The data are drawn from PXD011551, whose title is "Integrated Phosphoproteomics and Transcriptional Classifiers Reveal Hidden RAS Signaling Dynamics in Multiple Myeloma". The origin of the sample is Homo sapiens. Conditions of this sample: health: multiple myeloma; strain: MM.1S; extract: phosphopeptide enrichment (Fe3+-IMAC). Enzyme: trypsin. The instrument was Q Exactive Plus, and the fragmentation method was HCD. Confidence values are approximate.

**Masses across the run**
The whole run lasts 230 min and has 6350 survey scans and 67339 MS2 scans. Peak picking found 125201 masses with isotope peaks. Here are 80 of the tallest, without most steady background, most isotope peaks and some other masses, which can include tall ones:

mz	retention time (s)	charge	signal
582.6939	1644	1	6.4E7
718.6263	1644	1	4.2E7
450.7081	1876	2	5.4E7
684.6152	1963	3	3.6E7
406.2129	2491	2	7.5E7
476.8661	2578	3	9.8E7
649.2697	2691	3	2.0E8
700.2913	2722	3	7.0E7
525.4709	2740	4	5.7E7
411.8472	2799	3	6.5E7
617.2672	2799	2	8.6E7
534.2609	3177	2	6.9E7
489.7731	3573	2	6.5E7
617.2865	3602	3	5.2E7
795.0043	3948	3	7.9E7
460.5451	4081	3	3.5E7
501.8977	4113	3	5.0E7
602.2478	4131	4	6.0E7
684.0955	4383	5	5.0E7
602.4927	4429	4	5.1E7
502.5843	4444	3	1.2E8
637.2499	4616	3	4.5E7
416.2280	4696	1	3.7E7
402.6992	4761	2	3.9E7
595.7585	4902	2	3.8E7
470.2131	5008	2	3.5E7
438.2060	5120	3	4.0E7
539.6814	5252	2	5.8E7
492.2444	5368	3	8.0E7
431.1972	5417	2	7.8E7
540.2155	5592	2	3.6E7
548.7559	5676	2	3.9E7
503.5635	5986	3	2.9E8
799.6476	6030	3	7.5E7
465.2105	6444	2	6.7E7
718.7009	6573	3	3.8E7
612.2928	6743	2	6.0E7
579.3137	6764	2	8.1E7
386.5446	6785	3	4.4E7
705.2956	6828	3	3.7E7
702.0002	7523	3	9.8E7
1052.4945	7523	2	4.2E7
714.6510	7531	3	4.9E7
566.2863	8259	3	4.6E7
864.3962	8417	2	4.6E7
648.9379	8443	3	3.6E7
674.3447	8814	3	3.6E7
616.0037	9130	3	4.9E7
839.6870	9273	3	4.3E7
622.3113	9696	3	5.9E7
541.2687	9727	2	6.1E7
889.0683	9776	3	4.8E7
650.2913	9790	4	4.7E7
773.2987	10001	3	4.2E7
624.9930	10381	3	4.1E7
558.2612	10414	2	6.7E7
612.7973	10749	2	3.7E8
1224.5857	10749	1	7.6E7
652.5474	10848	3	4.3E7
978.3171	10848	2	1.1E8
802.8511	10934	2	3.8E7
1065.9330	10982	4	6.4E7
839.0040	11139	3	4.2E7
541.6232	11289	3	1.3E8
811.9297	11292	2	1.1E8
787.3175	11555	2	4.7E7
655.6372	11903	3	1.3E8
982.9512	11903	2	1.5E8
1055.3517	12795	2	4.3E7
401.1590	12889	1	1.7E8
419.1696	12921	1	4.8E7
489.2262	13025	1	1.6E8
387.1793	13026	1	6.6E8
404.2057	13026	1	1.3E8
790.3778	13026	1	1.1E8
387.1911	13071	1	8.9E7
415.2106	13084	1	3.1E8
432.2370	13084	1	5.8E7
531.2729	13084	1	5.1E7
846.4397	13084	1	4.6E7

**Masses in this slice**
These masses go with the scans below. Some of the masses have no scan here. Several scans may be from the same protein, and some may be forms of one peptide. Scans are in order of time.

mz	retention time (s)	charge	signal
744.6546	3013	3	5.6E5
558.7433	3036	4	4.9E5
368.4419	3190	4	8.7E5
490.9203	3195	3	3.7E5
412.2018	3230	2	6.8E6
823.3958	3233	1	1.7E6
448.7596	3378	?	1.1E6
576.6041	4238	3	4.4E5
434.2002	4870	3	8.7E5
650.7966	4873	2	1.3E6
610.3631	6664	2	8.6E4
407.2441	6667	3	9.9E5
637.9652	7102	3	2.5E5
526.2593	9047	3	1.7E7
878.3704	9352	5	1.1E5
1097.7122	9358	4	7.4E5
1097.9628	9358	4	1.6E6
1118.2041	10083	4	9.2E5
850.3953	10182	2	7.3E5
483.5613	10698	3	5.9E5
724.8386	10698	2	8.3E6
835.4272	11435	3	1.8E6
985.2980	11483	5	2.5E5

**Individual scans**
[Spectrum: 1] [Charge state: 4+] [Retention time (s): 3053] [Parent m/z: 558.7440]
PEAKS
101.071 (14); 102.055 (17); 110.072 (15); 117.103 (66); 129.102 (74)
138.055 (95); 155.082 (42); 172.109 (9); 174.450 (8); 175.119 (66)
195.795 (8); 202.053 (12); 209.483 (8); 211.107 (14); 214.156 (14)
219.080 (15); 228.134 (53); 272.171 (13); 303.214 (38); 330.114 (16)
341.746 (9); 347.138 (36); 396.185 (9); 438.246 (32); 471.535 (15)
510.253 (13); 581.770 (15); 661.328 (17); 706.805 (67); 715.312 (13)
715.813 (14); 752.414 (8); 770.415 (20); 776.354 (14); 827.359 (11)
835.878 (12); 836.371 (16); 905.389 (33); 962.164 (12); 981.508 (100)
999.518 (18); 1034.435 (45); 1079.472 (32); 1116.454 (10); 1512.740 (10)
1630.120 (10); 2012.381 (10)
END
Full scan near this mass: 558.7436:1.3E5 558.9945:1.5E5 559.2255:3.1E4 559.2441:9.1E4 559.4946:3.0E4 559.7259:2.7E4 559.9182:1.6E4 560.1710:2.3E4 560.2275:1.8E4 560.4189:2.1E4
Hits:
1. VQAM[Oxidation]QIS[Phospho]SEKEEDDNEKR (0.65)
2. VQAM[Oxidation]QISS[Phospho]EKEEDDNEKR (0.20)
These differ only in where the modification sits.
From: Protein CDV3 homolog (CDV3, Q9UKY7)
Peak assignments for the first candidate: Q immonium = 101.071, E immonium = 102.055, y1 = 175.119, b2-17 = 211.107, b2 = 228.134, y2 = 303.214, int QAM[Oxidation] = 347.138, y9^2 = 581.770, y5 = 661.328, y6 = 776.354, y7 = 905.389, y8 = 1034.435

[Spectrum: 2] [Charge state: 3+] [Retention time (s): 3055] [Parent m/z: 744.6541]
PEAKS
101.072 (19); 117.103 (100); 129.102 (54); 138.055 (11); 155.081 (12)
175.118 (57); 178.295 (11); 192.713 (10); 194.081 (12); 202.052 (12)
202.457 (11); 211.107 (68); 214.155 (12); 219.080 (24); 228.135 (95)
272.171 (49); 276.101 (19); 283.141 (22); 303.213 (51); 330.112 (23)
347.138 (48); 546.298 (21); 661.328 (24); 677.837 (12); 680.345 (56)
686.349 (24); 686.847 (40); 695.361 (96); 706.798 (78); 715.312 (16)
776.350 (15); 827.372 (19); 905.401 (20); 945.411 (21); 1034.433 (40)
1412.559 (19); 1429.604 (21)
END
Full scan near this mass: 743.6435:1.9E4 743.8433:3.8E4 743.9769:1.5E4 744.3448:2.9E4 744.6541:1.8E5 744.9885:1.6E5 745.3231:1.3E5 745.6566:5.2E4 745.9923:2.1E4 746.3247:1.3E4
Hits:
1. VQAM[Oxidation]QIS[Phospho]SEKEEDDNEKR (0.55)
2. VQAM[Oxidation]QISS[Phospho]EKEEDDNEKR (0.35)
These differ only in where the modification sits.
From: Protein CDV3 homolog (CDV3, Q9UKY7)
Peak assignments for the first candidate: Q immonium = 101.072, y1 = 175.118, b2-17 = 211.107, b2 = 228.135, y2 = 303.213, int QAM[Oxidation] = 347.138, y4 = 546.298, y5 = 661.328, y6 = 776.350, y7 = 905.401, y8 = 1034.433

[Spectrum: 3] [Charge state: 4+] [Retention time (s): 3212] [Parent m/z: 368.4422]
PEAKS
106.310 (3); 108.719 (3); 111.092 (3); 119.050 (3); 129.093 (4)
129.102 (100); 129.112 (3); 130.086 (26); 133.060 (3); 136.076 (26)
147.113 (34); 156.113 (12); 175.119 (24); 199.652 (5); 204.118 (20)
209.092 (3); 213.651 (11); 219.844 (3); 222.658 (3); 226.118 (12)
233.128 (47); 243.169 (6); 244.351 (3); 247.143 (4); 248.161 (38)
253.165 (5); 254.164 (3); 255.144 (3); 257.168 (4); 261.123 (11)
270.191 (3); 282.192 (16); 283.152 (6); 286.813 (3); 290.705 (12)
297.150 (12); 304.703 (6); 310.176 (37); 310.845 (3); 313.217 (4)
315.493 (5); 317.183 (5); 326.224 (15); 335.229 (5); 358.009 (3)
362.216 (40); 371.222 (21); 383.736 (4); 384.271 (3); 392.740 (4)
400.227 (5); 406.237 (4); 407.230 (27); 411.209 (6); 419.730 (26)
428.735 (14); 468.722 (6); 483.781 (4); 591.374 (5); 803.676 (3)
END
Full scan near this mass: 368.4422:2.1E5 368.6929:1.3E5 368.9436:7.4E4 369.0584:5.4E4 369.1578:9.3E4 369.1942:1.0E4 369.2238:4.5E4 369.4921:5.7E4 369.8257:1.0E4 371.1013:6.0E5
Hits:
1. LRRS[Phospho]LDDKPYK (0.99)
From: Zinc finger protein 22 (ZNF22, P17026)
Peak assignments: y1-18 = 129.102, R immonium = 129.112, y1-17 = 130.086, Y immonium = 136.076, y1 = 147.113, y3^2 = 204.118, b3^2 = 213.651, int PY-28 = 233.128, b4-98^2 = 248.161, b2-17 = 253.165, int PY = 261.123, b2 = 270.191, b4^2 = 297.150, b5-98^2 = 304.703, y2 = 310.176, b6-98^2 = 362.216, y3 = 407.230, b6^2 = 411.209, b7-98^2 = 419.730, b7^2 = 468.722, b8-98^2 = 483.781

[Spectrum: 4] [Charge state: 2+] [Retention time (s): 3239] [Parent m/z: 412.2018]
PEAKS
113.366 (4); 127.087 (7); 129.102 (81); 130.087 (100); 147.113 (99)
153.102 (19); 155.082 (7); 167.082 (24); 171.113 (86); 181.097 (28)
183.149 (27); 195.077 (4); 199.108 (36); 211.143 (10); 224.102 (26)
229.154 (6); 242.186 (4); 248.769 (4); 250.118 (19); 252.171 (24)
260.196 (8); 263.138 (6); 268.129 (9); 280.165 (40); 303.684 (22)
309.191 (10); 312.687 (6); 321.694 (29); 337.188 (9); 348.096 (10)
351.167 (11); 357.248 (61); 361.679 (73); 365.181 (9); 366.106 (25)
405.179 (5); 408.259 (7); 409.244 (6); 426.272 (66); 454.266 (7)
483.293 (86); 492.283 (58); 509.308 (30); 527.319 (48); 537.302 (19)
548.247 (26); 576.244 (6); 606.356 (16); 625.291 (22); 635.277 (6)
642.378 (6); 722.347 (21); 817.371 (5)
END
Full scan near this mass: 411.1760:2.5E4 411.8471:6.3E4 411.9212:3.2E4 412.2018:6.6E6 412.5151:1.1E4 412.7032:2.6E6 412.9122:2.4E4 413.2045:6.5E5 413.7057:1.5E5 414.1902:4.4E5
Hits:
1. TPTS[Phospho]PLK (0.90)
2. TPT[Phospho]SPIK (0.10)
From: Protein phosphatase 1 regulatory subunit 12A (PPP1R12A, O14974) (or a close relative)
Peak assignments for the first candidate: y1-18 = 129.102, y1-17 = 130.087, y1 = 147.113, a2 = 171.113, b2-18 = 181.097, int PL-28 = 183.149, b2 = 199.108, int PL = 211.143, y2-18 = 242.186, y2 = 260.196, y6-98^2 = 312.687, int PTS[Phospho]-18 = 348.096, y3 = 357.248, y6^2 = 361.679, int PTS[Phospho] = 366.106, y4-98 = 426.272, y5-98 = 527.319, int PTS[Phospho]PL = 576.244, y5 = 625.291, y6 = 722.347

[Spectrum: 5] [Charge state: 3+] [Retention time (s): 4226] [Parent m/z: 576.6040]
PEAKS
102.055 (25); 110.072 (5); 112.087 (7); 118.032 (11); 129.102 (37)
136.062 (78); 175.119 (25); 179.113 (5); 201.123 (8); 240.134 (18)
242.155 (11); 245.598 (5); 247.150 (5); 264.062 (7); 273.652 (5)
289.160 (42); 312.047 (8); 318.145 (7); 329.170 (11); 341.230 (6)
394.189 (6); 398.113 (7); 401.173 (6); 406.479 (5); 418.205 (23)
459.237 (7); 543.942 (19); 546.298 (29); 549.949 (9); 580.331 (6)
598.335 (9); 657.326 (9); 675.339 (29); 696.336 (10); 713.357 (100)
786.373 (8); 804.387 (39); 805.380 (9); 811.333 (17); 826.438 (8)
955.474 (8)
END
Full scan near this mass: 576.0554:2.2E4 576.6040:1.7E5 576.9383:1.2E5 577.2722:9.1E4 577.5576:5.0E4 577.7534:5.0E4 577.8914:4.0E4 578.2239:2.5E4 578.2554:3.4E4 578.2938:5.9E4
Hits:
1. RLAS[Phospho]TSDIEEKENR (0.50)
2. RLASTS[Phospho]DIEEKENR (0.30)
3. RLAST[Phospho]SDIEEKENR (0.15)
These differ only in where the modification sits.
From: Protein phosphatase 1 regulatory subunit 12A (PPP1R12A, O14974)
Peak assignments for the first candidate: E immonium = 102.055, R-17 immonium = 112.087, y1 = 175.119, y4^2 = 273.652, y2 = 289.160, y5-18^2 = 329.170, b3 = 341.230, y3-17 = 401.173, y3 = 418.205, y7^2 = 459.237, precursor-98^3 = 543.942, y4 = 546.298, b6-98 = 598.335, y5-18 = 657.326, y5 = 675.339, b7-98 = 713.357, y6-18 = 786.373, y6 = 804.387, b7 = 811.333, b8-98 = 826.438, b9-98 = 955.474

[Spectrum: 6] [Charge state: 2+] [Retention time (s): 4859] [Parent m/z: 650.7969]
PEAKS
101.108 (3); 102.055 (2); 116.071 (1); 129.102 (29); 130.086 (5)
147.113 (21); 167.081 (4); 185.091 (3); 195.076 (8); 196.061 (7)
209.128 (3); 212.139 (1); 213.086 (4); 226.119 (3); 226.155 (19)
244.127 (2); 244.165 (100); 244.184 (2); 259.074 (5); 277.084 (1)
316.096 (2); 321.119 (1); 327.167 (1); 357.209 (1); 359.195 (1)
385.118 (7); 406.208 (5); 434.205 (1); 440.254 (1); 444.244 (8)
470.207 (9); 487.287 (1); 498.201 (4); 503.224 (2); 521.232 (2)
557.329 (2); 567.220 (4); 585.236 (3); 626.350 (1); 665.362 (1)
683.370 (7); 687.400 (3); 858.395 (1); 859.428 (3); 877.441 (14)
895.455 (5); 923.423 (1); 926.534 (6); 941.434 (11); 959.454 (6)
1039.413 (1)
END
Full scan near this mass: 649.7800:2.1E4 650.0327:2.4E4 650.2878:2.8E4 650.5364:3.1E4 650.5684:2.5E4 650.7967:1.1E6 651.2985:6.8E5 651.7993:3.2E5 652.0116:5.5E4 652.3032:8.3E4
Hits:
1. EM[Oxidation]GS[Phospho]LSIKDPK (0.95)
From: Serine/threonine-protein kinase 10 (STK10, O94804)
Peak assignments: K immonium = 101.108, a1 = 102.055, y1-18 = 129.102, y1-17 = 130.086, y1 = 147.113, b2-64 = 213.086, y2-18 = 226.155, int KD = 244.127, y2 = 244.165, b2-18 = 259.074, b2 = 277.084, b3-18 = 316.096, y3 = 359.195, int SIKD = 444.244, y4 = 487.287, y6 = 687.400, y9-98 = 926.534, b9-98 = 959.454, b9-18 = 1039.413

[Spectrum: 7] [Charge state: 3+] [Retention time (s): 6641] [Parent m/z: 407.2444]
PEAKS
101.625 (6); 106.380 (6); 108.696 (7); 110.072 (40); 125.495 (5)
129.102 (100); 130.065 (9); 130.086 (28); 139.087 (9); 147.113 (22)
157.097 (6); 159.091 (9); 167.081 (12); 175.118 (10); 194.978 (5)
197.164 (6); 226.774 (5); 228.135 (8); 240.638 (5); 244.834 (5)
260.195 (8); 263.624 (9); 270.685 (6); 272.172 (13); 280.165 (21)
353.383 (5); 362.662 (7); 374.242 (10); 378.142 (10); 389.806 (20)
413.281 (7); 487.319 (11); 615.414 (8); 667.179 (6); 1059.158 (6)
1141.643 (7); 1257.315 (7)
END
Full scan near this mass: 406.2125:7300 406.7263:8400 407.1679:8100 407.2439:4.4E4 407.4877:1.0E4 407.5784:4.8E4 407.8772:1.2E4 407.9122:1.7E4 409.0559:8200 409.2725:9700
Hits:
1. KVS[Phospho]PIKINLK (0.99)
From: Zinc fingers and homeoboxes protein 3 (ZHX3, Q9H4I2)
Peak assignments: y1-18 = 129.102, y1-17 = 130.086, y1 = 147.113, y2 = 260.195, y3 = 374.242, b3-17 = 378.142, y7^2 = 413.281, y4 = 487.319, y5 = 615.414

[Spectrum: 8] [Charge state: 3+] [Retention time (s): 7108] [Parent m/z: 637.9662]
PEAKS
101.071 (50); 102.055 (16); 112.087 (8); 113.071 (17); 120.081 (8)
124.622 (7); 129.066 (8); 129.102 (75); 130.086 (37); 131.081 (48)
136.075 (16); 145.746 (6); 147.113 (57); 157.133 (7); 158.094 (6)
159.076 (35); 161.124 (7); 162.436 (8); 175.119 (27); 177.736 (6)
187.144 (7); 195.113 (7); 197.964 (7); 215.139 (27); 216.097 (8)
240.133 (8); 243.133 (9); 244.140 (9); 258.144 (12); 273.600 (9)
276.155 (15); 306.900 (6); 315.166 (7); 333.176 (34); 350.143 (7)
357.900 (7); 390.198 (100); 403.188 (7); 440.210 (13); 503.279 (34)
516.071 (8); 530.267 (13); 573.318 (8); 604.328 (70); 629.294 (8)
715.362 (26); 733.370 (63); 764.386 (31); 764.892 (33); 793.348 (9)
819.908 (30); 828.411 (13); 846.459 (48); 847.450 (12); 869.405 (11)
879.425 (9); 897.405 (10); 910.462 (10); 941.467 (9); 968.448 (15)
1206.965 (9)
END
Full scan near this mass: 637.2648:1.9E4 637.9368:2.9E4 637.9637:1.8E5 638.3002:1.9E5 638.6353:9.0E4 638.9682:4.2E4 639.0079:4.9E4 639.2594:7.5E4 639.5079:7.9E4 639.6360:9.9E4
Hits:
1. ASQSRPNS[Phospho]SALETLGGEK (0.75)
2. ASQSRPNSS[Phospho]ALETLGGEK (0.25)
These differ only in where the modification sits.
From: Serine/threonine-protein kinase 10 (STK10, O94804)
Peak assignments for the first candidate: Q immonium = 101.071, E immonium = 102.055, R-17 immonium = 112.087, y1-18 = 129.102, y1-17 = 130.086, a2 = 131.081, y1 = 147.113, b2 = 159.076, int TL-28 = 187.144, int TL = 215.139, int SQ = 216.097, int LE = 243.133, int SR = 244.140, y2-18 = 258.144, y2 = 276.155, y3-18 = 315.166, y3 = 333.176, y4 = 390.198, y5 = 503.279, b5 = 530.267, y6 = 604.328, y7-18 = 715.362, y7 = 733.370, y15-98^2 = 764.386, y15-98^2 M+1 = 764.892, y16-98^2 = 828.411, y8 = 846.459, b10-98 = 968.448

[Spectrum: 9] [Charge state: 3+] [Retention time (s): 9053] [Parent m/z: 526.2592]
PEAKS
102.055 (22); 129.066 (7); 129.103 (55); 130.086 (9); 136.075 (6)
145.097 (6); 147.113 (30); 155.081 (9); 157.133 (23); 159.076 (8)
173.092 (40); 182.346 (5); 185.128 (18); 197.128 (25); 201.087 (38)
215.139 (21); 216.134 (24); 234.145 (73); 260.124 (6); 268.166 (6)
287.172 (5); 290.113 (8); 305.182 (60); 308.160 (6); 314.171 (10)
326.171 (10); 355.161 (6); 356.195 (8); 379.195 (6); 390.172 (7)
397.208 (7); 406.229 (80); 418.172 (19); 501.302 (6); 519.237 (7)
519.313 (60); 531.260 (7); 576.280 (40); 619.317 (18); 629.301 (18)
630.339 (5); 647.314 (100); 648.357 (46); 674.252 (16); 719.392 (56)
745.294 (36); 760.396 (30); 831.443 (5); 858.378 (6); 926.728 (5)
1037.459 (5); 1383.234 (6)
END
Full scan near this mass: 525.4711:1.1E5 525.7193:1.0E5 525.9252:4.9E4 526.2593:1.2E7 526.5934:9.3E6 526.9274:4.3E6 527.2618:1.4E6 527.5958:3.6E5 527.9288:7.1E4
Hits:
1. KTGS[Phospho]YGALAEITASK (0.75)
2. KT[Phospho]GSYGALAEITASK (0.20)
These differ only in where the modification sits.
From: Protein phosphatase 1 regulatory subunit 12A (PPP1R12A, O14974)
Peak assignments for the first candidate: E immonium = 102.055, int GA = 129.066, y1-18 = 129.103, y1-17 = 130.086, Y immonium = 136.075, int TA-28 = 145.097, y1 = 147.113, int TA-18 = 155.081, int AL-28 = 157.133, int TG = 159.076, int TA = 173.092, int AL = 185.128, int IT-18 = 197.128, int AE = 201.087, int IT = 215.139, y2-18 = 216.134, y2 = 234.145, int TAS = 260.124, b3 = 287.172, y3 = 305.182, int LAE = 314.171, b4-98 = 356.195, y4 = 406.229, y5-18 = 501.302, y5 = 519.313, b6-98 = 576.280, y6-18 = 630.339, b7-98 = 647.314, y6 = 648.357, b6 = 674.252, y7 = 719.392, b7 = 745.294, b8-98 = 760.396, b9-98 = 831.443, b8 = 858.378

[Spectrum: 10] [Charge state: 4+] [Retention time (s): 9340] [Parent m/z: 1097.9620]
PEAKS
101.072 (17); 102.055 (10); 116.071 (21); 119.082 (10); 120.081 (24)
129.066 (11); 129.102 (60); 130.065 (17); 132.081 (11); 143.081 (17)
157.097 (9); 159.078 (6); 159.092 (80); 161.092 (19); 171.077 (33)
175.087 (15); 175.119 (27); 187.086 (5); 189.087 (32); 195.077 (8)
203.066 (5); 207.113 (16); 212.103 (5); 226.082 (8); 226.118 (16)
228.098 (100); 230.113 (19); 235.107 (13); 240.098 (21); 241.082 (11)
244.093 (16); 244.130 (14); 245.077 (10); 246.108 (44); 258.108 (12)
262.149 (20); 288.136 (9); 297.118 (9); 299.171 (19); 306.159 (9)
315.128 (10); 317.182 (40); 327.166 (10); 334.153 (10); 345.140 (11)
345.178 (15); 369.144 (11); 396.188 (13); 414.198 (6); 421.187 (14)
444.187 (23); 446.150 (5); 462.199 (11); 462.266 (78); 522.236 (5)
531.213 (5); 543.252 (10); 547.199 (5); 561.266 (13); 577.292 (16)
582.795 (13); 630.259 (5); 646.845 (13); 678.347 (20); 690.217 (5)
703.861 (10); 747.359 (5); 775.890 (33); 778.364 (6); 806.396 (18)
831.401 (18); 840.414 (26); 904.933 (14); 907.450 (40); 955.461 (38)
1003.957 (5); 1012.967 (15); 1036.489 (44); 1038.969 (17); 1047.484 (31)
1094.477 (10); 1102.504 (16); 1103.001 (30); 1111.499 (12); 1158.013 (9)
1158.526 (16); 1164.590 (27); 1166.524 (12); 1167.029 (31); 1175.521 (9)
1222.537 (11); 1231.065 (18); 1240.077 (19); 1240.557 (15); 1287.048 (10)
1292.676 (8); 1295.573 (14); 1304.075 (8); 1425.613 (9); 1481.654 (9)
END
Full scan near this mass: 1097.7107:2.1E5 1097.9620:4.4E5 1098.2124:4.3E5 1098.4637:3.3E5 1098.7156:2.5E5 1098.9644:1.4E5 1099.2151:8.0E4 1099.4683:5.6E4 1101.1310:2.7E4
Hits:
1. STGVSFWTQDSDENEQEQQS[Phospho]DTEEGSNKKETQTDSISR at M+1 (0.90)
From: Protein phosphatase 1 regulatory subunit 12A (PPP1R12A, O14974)
Peak assignments: Q immonium = 101.072, E immonium = 102.055, F immonium = 120.081, int GV-28 = 129.102, int GV = 157.097, W immonium = 159.092, a2 = 161.092, b2-18 = 171.077, y1 = 175.119, b2 = 189.087, int DS = 203.066, int SF-28 = 207.113, int TQ-18 = 212.103, int GVS-18 = 226.118, b3-18 = 228.098, int TQ = 230.113, int SF = 235.107, int EQ-18 = 240.098, int QD = 244.093, int GVS = 244.130, int DE = 245.077, b3 = 246.108, int EQ = 258.108, y2 = 262.149, int WT = 288.136, int FW-28 = 306.159, a4 = 317.182, b4-18 = 327.166, int FW = 334.153, int TQD = 345.140, b4 = 345.178, b5-18 = 414.198, int SFW = 421.187, int QDSD = 446.150, y4 = 462.266, int SFWT = 522.236, b6-18 = 561.266, y5 = 577.292, y10^2 = 582.795, y11^2 = 646.845, y6 = 678.347, y12^2 = 703.861, y14^2 = 775.890, y7 = 806.396, y15-18^2 = 831.401, y15^2 = 840.414, y16^2 = 904.933, y8 = 907.450, y17^2 = 955.461, y18-18^2 = 1003.957, y18^2 = 1012.967, y9 = 1036.489, y19-98^2 = 1047.484, y20-98^2 = 1111.499, y10 = 1164.590, y22-98^2 = 1240.077, y11 = 1292.676, y23-98^2 = 1304.075, y25-98^2 = 1425.613

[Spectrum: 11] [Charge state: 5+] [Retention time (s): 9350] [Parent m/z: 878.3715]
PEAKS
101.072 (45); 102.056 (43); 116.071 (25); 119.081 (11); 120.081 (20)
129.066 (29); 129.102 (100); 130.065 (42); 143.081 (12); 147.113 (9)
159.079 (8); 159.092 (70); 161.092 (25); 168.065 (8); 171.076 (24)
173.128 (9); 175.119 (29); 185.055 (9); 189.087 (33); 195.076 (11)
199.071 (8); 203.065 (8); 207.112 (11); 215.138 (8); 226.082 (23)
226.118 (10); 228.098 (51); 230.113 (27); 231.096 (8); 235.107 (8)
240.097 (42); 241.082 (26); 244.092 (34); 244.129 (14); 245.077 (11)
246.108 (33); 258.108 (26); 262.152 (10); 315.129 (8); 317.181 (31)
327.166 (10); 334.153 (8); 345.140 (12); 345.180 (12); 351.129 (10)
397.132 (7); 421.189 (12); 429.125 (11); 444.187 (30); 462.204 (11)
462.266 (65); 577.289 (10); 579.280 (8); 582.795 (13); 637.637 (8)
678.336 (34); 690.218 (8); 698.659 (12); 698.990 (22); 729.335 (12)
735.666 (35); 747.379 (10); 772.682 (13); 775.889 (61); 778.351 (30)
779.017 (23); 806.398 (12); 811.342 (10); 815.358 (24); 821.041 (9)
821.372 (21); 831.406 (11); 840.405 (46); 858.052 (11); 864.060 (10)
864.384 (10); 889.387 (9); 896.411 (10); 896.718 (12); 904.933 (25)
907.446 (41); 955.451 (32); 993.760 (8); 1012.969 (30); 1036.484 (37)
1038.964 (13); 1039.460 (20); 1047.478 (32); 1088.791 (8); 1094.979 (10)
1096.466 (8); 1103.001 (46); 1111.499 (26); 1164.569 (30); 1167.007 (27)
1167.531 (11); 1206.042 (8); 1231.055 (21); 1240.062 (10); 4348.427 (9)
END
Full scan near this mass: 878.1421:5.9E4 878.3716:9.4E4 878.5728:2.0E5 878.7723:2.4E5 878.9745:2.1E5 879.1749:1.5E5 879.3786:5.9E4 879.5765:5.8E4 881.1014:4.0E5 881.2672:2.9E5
Hits:
1. STGVSFWTQDSDENEQEQQS[Phospho]DTEEGSNKKETQTDSISR (0.99)
From: Protein phosphatase 1 regulatory subunit 12A (PPP1R12A, O14974)
Peak assignments: Q immonium = 101.072, E immonium = 102.056, F immonium = 120.081, W immonium = 159.092, a2 = 161.092, b2-18 = 171.076, y1 = 175.119, int DS-18 = 185.055, b2 = 189.087, int DS = 203.065, int SF-28 = 207.112, int GVS-18 = 226.118, b3-18 = 228.098, int TQ = 230.113, int TE = 231.096, int SF = 235.107, int EQ-18 = 240.097, int QD = 244.092, int GVS = 244.129, int DE = 245.077, b3 = 246.108, int EQ = 258.108, y2 = 262.152, a4 = 317.181, b4-18 = 327.166, int FW = 334.153, int TQD = 345.140, b4 = 345.180, int SFW = 421.189, y4 = 462.266, y5 = 577.289, b6 = 579.280, y10^2 = 582.795, y6 = 678.336, y13^2 = 747.379, y14^2 = 775.889, y7 = 806.398, y15-18^2 = 831.406, y15^2 = 840.405, y16-17^2 = 896.411, y16^2 = 904.933, y8 = 907.446, y17^2 = 955.451, y18^2 = 1012.969, y9 = 1036.484, y19-98^2 = 1047.478, y19^2 = 1096.466, y20-98^2 = 1111.499, y10 = 1164.569, y22-98^2 = 1240.062

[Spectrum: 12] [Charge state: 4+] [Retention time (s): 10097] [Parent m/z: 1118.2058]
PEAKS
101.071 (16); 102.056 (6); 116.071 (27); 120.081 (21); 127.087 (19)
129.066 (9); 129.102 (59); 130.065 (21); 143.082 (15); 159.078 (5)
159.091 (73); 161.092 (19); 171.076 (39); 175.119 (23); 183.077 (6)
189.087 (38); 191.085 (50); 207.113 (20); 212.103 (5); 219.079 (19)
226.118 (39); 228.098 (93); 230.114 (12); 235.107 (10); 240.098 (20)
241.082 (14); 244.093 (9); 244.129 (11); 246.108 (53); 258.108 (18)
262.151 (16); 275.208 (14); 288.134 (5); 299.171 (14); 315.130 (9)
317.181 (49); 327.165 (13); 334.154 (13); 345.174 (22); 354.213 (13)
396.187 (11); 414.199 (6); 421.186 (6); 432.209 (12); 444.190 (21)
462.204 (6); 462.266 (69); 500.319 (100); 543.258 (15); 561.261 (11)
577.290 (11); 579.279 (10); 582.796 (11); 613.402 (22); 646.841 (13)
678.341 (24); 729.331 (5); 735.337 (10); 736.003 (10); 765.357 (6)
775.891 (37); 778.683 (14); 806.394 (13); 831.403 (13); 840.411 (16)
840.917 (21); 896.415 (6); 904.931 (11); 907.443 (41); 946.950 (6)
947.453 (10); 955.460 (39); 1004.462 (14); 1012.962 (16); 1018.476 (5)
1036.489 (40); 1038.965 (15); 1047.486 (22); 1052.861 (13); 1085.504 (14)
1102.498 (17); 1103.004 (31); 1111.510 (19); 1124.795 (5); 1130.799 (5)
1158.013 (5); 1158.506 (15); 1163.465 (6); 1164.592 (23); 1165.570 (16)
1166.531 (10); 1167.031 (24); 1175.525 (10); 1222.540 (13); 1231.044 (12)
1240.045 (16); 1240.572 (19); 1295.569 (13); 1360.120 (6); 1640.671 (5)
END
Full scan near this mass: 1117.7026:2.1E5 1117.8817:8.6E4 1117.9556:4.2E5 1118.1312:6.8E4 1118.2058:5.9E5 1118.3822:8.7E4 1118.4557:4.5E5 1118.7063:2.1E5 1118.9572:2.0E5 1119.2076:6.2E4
Hits:
1. STGVSFWTQDS[Phospho]DENEQEQQS[Phospho]DTEEGSNKKETQTDSISR at M+2 (0.65)
2. STGVSFWT[Phospho]QDSDENEQEQQS[Phospho]DTEEGSNKKETQTDSISR at M+2 (0.35)
These differ only in where the modification sits.
From: Protein phosphatase 1 regulatory subunit 12A (PPP1R12A, O14974)
Peak assignments for the first candidate: Q immonium = 101.071, E immonium = 102.056, F immonium = 120.081, int TG = 159.078, W immonium = 159.091, a2 = 161.092, b2-18 = 171.076, y1 = 175.119, b2 = 189.087, int SF-28 = 207.113, int TQ-18 = 212.103, int GVS-18 = 226.118, b3-18 = 228.098, int TQ = 230.114, int SF = 235.107, int EQ-18 = 240.098, int QD = 244.093, int GVS = 244.129, b3 = 246.108, int EQ = 258.108, y2 = 262.151, int WT = 288.134, a4 = 317.181, b4-18 = 327.165, int FW = 334.154, b4 = 345.174, b5-18 = 414.199, int SFW = 421.186, b5 = 432.209, y4 = 462.266, b6-18 = 561.261, y5 = 577.290, b6 = 579.279, y10^2 = 582.796, y11^2 = 646.841, y6 = 678.341, b7 = 765.357, y14^2 = 775.891, y7 = 806.394, y15-18^2 = 831.403, y15^2 = 840.411, y15^2 M+1 = 840.917, y16-17^2 = 896.415, y16^2 = 904.931, y8 = 907.443, y17-17^2 = 946.950, y17-17^2 M+1 = 947.453, y17^2 = 955.460, y18-17^2 = 1004.462, y18^2 = 1012.962, y9-18 = 1018.476, y9 = 1036.489, y19-98^2 = 1047.486, y20-98^2 = 1111.510, y10 = 1164.592

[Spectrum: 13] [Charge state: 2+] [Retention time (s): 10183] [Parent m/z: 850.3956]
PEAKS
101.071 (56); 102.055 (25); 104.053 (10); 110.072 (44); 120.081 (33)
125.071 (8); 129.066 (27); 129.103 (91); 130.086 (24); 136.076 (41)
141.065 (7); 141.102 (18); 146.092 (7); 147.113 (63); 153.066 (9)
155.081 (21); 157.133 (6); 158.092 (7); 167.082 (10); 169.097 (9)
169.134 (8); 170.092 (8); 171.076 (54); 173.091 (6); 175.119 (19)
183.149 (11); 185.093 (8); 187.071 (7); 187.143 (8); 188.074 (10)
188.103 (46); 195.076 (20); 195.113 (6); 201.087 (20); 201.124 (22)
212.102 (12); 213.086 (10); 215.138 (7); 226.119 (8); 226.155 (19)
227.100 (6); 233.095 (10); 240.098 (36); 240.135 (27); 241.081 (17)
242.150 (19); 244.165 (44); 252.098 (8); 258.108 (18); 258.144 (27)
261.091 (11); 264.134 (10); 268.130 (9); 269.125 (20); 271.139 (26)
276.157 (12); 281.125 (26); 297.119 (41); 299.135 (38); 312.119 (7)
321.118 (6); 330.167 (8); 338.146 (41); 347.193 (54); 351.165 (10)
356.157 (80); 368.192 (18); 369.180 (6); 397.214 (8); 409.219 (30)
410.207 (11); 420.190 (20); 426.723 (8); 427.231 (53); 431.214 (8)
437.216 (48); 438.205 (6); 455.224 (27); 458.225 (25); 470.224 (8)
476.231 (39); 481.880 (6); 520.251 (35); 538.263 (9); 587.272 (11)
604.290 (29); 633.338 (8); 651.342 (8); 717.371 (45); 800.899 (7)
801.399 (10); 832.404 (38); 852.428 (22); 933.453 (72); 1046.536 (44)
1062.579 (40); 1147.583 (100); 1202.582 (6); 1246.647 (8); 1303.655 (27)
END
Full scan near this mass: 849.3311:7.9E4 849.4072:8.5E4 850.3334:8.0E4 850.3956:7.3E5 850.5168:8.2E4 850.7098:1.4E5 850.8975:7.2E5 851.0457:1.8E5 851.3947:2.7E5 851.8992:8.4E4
Hits:
1. ST[Phospho]QGVTLTDLQEAEK (0.55)
2. S[Phospho]TQGVTLTDLQEAEK (0.45)
These differ only in where the modification sits.
From: Protein phosphatase 1 regulatory subunit 12A (PPP1R12A, O14974)
Peak assignments for the first candidate: Q immonium = 101.071, E immonium = 102.055, y1-18 = 129.103, y1-17 = 130.086, y1 = 147.113, b2-98 = 171.076, y2-18 = 258.144, y2 = 276.157, b3-98 = 299.135, y3-17 = 330.167, y3 = 347.193, b4-98 = 356.157, int TLTD = 431.214, b5-98 = 455.224, y4-18 = 458.225, y4 = 476.231, y5-17 = 587.272, y5 = 604.290, y6 = 717.371, precursor-98^2 = 801.399, y7 = 832.404, y8 = 933.453, y9 = 1046.536, y10 = 1147.583, y11 = 1246.647, y12 = 1303.655

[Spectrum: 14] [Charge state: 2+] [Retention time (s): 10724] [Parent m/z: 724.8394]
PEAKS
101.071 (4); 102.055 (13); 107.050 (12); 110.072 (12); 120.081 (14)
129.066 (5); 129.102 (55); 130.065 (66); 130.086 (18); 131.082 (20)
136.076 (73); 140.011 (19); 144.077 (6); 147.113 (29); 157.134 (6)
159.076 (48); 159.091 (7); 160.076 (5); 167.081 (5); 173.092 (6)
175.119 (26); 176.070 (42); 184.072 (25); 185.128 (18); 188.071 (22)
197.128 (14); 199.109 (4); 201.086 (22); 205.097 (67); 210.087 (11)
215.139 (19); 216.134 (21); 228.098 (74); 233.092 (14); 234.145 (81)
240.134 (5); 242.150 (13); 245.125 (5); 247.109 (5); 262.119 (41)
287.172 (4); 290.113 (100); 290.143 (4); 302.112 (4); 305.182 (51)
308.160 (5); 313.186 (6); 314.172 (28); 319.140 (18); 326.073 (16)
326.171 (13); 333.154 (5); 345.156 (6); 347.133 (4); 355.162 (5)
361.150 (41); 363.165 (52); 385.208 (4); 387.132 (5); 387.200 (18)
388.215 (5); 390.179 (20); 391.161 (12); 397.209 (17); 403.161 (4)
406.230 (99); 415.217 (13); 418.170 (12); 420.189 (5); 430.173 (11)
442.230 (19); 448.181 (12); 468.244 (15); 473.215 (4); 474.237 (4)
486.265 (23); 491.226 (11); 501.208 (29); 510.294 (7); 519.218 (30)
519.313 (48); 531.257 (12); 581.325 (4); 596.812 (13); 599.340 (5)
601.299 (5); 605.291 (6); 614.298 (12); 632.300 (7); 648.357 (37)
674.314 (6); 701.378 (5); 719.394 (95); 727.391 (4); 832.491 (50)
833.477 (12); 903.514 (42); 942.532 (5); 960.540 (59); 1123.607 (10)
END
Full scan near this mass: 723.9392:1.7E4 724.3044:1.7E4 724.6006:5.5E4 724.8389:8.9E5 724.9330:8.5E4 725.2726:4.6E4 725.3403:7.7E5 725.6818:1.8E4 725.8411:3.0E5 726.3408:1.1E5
Hits:
1. TGS[Phospho]YGALAEITASK (0.99)
From: Protein phosphatase 1 regulatory subunit 12A (PPP1R12A, O14974)
Peak assignments: int GA-28 = 101.071, E immonium = 102.055, int GA = 129.066, y1-18 = 129.102, y1-17 = 130.086, a2 = 131.082, Y immonium = 136.076, y1 = 147.113, int AL-28 = 157.134, b2 = 159.076, int TA = 173.092, int AL = 185.128, int IT-18 = 197.128, int AE = 201.086, int IT = 215.139, y2-18 = 216.134, b3-98 = 228.098, y2 = 234.145, int GAL = 242.150, y3-18 = 287.172, y3 = 305.182, int GALA = 313.186, int LAE = 314.172, b3 = 326.073, int ALAE = 385.208, y4-18 = 388.215, b4-98 = 391.161, y4 = 406.230, int AEIT = 415.217, b5-98 = 448.181, b6-98 = 519.218, y5 = 519.313, y12-98^2 = 596.812, b7-98 = 632.300, y6 = 648.357, y13^2 = 674.314, y7-18 = 701.378, y7 = 719.394, y9 = 903.514, y10-18 = 942.532, y10 = 960.540, y11 = 1123.607

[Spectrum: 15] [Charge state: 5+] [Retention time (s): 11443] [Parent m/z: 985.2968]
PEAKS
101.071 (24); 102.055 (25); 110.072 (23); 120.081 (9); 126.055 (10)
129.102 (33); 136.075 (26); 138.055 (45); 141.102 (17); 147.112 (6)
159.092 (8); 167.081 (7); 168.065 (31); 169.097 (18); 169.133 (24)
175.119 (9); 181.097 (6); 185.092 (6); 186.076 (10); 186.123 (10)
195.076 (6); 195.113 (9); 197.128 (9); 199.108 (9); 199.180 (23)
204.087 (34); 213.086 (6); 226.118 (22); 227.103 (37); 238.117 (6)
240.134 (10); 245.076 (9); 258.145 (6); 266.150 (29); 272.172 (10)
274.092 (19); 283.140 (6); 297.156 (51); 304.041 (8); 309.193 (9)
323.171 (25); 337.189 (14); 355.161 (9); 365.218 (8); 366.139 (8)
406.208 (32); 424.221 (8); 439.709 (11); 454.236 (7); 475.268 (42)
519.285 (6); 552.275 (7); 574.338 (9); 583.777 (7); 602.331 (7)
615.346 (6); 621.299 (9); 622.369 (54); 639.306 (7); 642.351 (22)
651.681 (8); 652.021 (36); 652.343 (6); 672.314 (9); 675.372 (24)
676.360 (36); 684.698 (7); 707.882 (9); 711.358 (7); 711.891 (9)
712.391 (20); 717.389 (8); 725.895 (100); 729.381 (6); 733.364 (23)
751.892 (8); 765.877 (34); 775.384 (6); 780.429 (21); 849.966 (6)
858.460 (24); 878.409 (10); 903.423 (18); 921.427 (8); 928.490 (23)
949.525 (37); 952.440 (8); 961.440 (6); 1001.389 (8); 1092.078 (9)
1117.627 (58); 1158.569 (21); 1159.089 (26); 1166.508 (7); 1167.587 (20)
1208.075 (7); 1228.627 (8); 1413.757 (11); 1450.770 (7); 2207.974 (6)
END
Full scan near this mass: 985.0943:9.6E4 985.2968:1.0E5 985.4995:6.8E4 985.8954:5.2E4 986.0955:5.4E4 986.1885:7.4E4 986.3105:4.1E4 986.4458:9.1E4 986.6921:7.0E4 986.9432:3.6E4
Hits: no peptide assigned

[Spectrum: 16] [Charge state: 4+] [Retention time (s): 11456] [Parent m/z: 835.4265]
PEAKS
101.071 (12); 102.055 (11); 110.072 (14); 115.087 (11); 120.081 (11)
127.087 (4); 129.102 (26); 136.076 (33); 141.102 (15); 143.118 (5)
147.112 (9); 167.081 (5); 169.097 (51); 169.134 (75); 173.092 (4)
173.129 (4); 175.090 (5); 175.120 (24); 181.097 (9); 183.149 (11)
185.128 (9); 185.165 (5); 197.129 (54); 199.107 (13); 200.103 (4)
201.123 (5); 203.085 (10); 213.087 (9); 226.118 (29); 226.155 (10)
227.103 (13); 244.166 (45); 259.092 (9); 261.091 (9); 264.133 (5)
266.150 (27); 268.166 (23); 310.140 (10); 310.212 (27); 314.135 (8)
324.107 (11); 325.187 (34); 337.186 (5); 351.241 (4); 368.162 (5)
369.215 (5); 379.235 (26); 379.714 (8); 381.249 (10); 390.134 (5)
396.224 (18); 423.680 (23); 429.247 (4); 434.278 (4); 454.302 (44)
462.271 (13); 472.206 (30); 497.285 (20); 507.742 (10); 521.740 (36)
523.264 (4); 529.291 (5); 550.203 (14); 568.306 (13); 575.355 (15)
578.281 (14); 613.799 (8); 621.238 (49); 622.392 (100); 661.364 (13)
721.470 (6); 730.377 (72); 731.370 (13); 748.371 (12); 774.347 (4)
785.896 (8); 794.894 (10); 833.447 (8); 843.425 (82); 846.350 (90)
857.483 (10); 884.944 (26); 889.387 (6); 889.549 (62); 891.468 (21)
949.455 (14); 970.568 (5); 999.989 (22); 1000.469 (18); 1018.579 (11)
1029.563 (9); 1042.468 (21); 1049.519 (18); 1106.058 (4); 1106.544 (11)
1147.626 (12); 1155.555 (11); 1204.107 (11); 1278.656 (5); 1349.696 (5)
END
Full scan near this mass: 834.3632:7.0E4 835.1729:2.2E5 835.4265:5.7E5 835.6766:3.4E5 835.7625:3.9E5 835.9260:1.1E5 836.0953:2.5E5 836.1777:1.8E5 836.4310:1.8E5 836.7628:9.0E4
Hits:
1. TAPVQAPPAPVIVTET[Phospho]PEPAMTSGVYRPPGAR at M+1 (0.90)
From: Protein CDV3 homolog (CDV3, Q9UKY7)
Peak assignments: Q immonium = 101.071, E immonium = 102.055, Y immonium = 136.076, b2 = 173.092, y1 = 175.120, int PGA = 226.118, int APP = 266.150, int APV = 268.166, int PVI = 310.212, int PVQ = 325.187, int APPA = 337.186, b4 = 369.215, int APVI = 381.249, int APVQ = 396.224, int PPAPV = 462.271, y5 = 497.285, b6 = 568.306, int PPAPVI = 575.355, y14^2 = 730.377, y15-18^2 = 785.896, y15^2 = 794.894, b9 = 833.447, y16^2 = 843.425, y17-98^2 = 884.944, y18-98^2 = 949.455, y19-98^2 = 999.989, b11 = 1029.563, y20-98^2 = 1049.519, y21-98^2 = 1106.058, y23-98^2 = 1204.107

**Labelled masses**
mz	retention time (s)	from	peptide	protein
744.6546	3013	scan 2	VQAM[Oxidation]QIS[Phospho]SEKEEDDNEKR (site uncertain)	CDV3
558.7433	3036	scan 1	VQAM[Oxidation]QIS[Phospho]SEKEEDDNEKR (site uncertain)	CDV3
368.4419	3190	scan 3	LRRS[Phospho]LDDKPYK	ZNF22
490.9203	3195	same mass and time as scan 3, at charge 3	LRRS[Phospho]LDDKPYK	ZNF22
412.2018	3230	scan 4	TPTS[Phospho]PLK (site uncertain)	PPP1R12A (or a close relative)
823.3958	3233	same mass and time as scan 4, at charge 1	TPTS[Phospho]PLK (site uncertain)	PPP1R12A (or a close relative)
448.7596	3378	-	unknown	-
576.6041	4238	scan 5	RLAS[Phospho]TSDIEEKENR (site uncertain)	PPP1R12A
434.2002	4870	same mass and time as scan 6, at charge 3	EM[Oxidation]GS[Phospho]LSIKDPK	STK10
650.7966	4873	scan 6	EM[Oxidation]GS[Phospho]LSIKDPK	STK10
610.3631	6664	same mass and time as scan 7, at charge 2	KVS[Phospho]PIKINLK	ZHX3
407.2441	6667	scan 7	KVS[Phospho]PIKINLK	ZHX3
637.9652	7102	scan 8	ASQSRPNS[Phospho]SALETLGGEK (site uncertain)	STK10
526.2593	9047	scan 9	KTGS[Phospho]YGALAEITASK (site uncertain)	PPP1R12A
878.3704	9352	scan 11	STGVSFWTQDSDENEQEQQS[Phospho]DTEEGSNKKETQTDSISR	PPP1R12A
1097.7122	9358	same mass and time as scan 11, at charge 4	STGVSFWTQDSDENEQEQQS[Phospho]DTEEGSNKKETQTDSISR	PPP1R12A
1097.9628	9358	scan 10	STGVSFWTQDSDENEQEQQS[Phospho]DTEEGSNKKETQTDSISR at M+1	PPP1R12A
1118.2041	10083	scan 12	STGVSFWTQDS[Phospho]DENEQEQQS[Phospho]DTEEGSNKKETQTDSISR at M+2 (site uncertain)	PPP1R12A
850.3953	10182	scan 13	ST[Phospho]QGVTLTDLQEAEK (site uncertain)	PPP1R12A
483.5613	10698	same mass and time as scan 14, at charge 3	TGS[Phospho]YGALAEITASK	PPP1R12A
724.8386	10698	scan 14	TGS[Phospho]YGALAEITASK	PPP1R12A
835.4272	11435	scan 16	TAPVQAPPAPVIVTET[Phospho]PEPAMTSGVYRPPGAR at M+1	CDV3
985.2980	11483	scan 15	unknown	-

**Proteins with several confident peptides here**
- Scans 1, 2 and 16: 2 peptides of Protein CDV3 homolog (CDV3, Q9UKY7). These scans cover residues 100-117 and 144-175 of its 258 residues.
- Scans 4, 5, 9, 10, 11, 12, 13 and 14: 6 peptides of Protein phosphatase 1 regulatory subunit 12A (PPP1R12A, O14974). These scans cover residues 406-412, 442-456, 504-517, 695-709 and 852-889 of its 1030 residues. 1 of the peptides could also come from a close relative.
- Scans 6 and 8: 2 peptides of Serine/threonine-protein kinase 10 (STK10, O94804). These scans cover residues 447-464 and 511-521 of its 968 residues.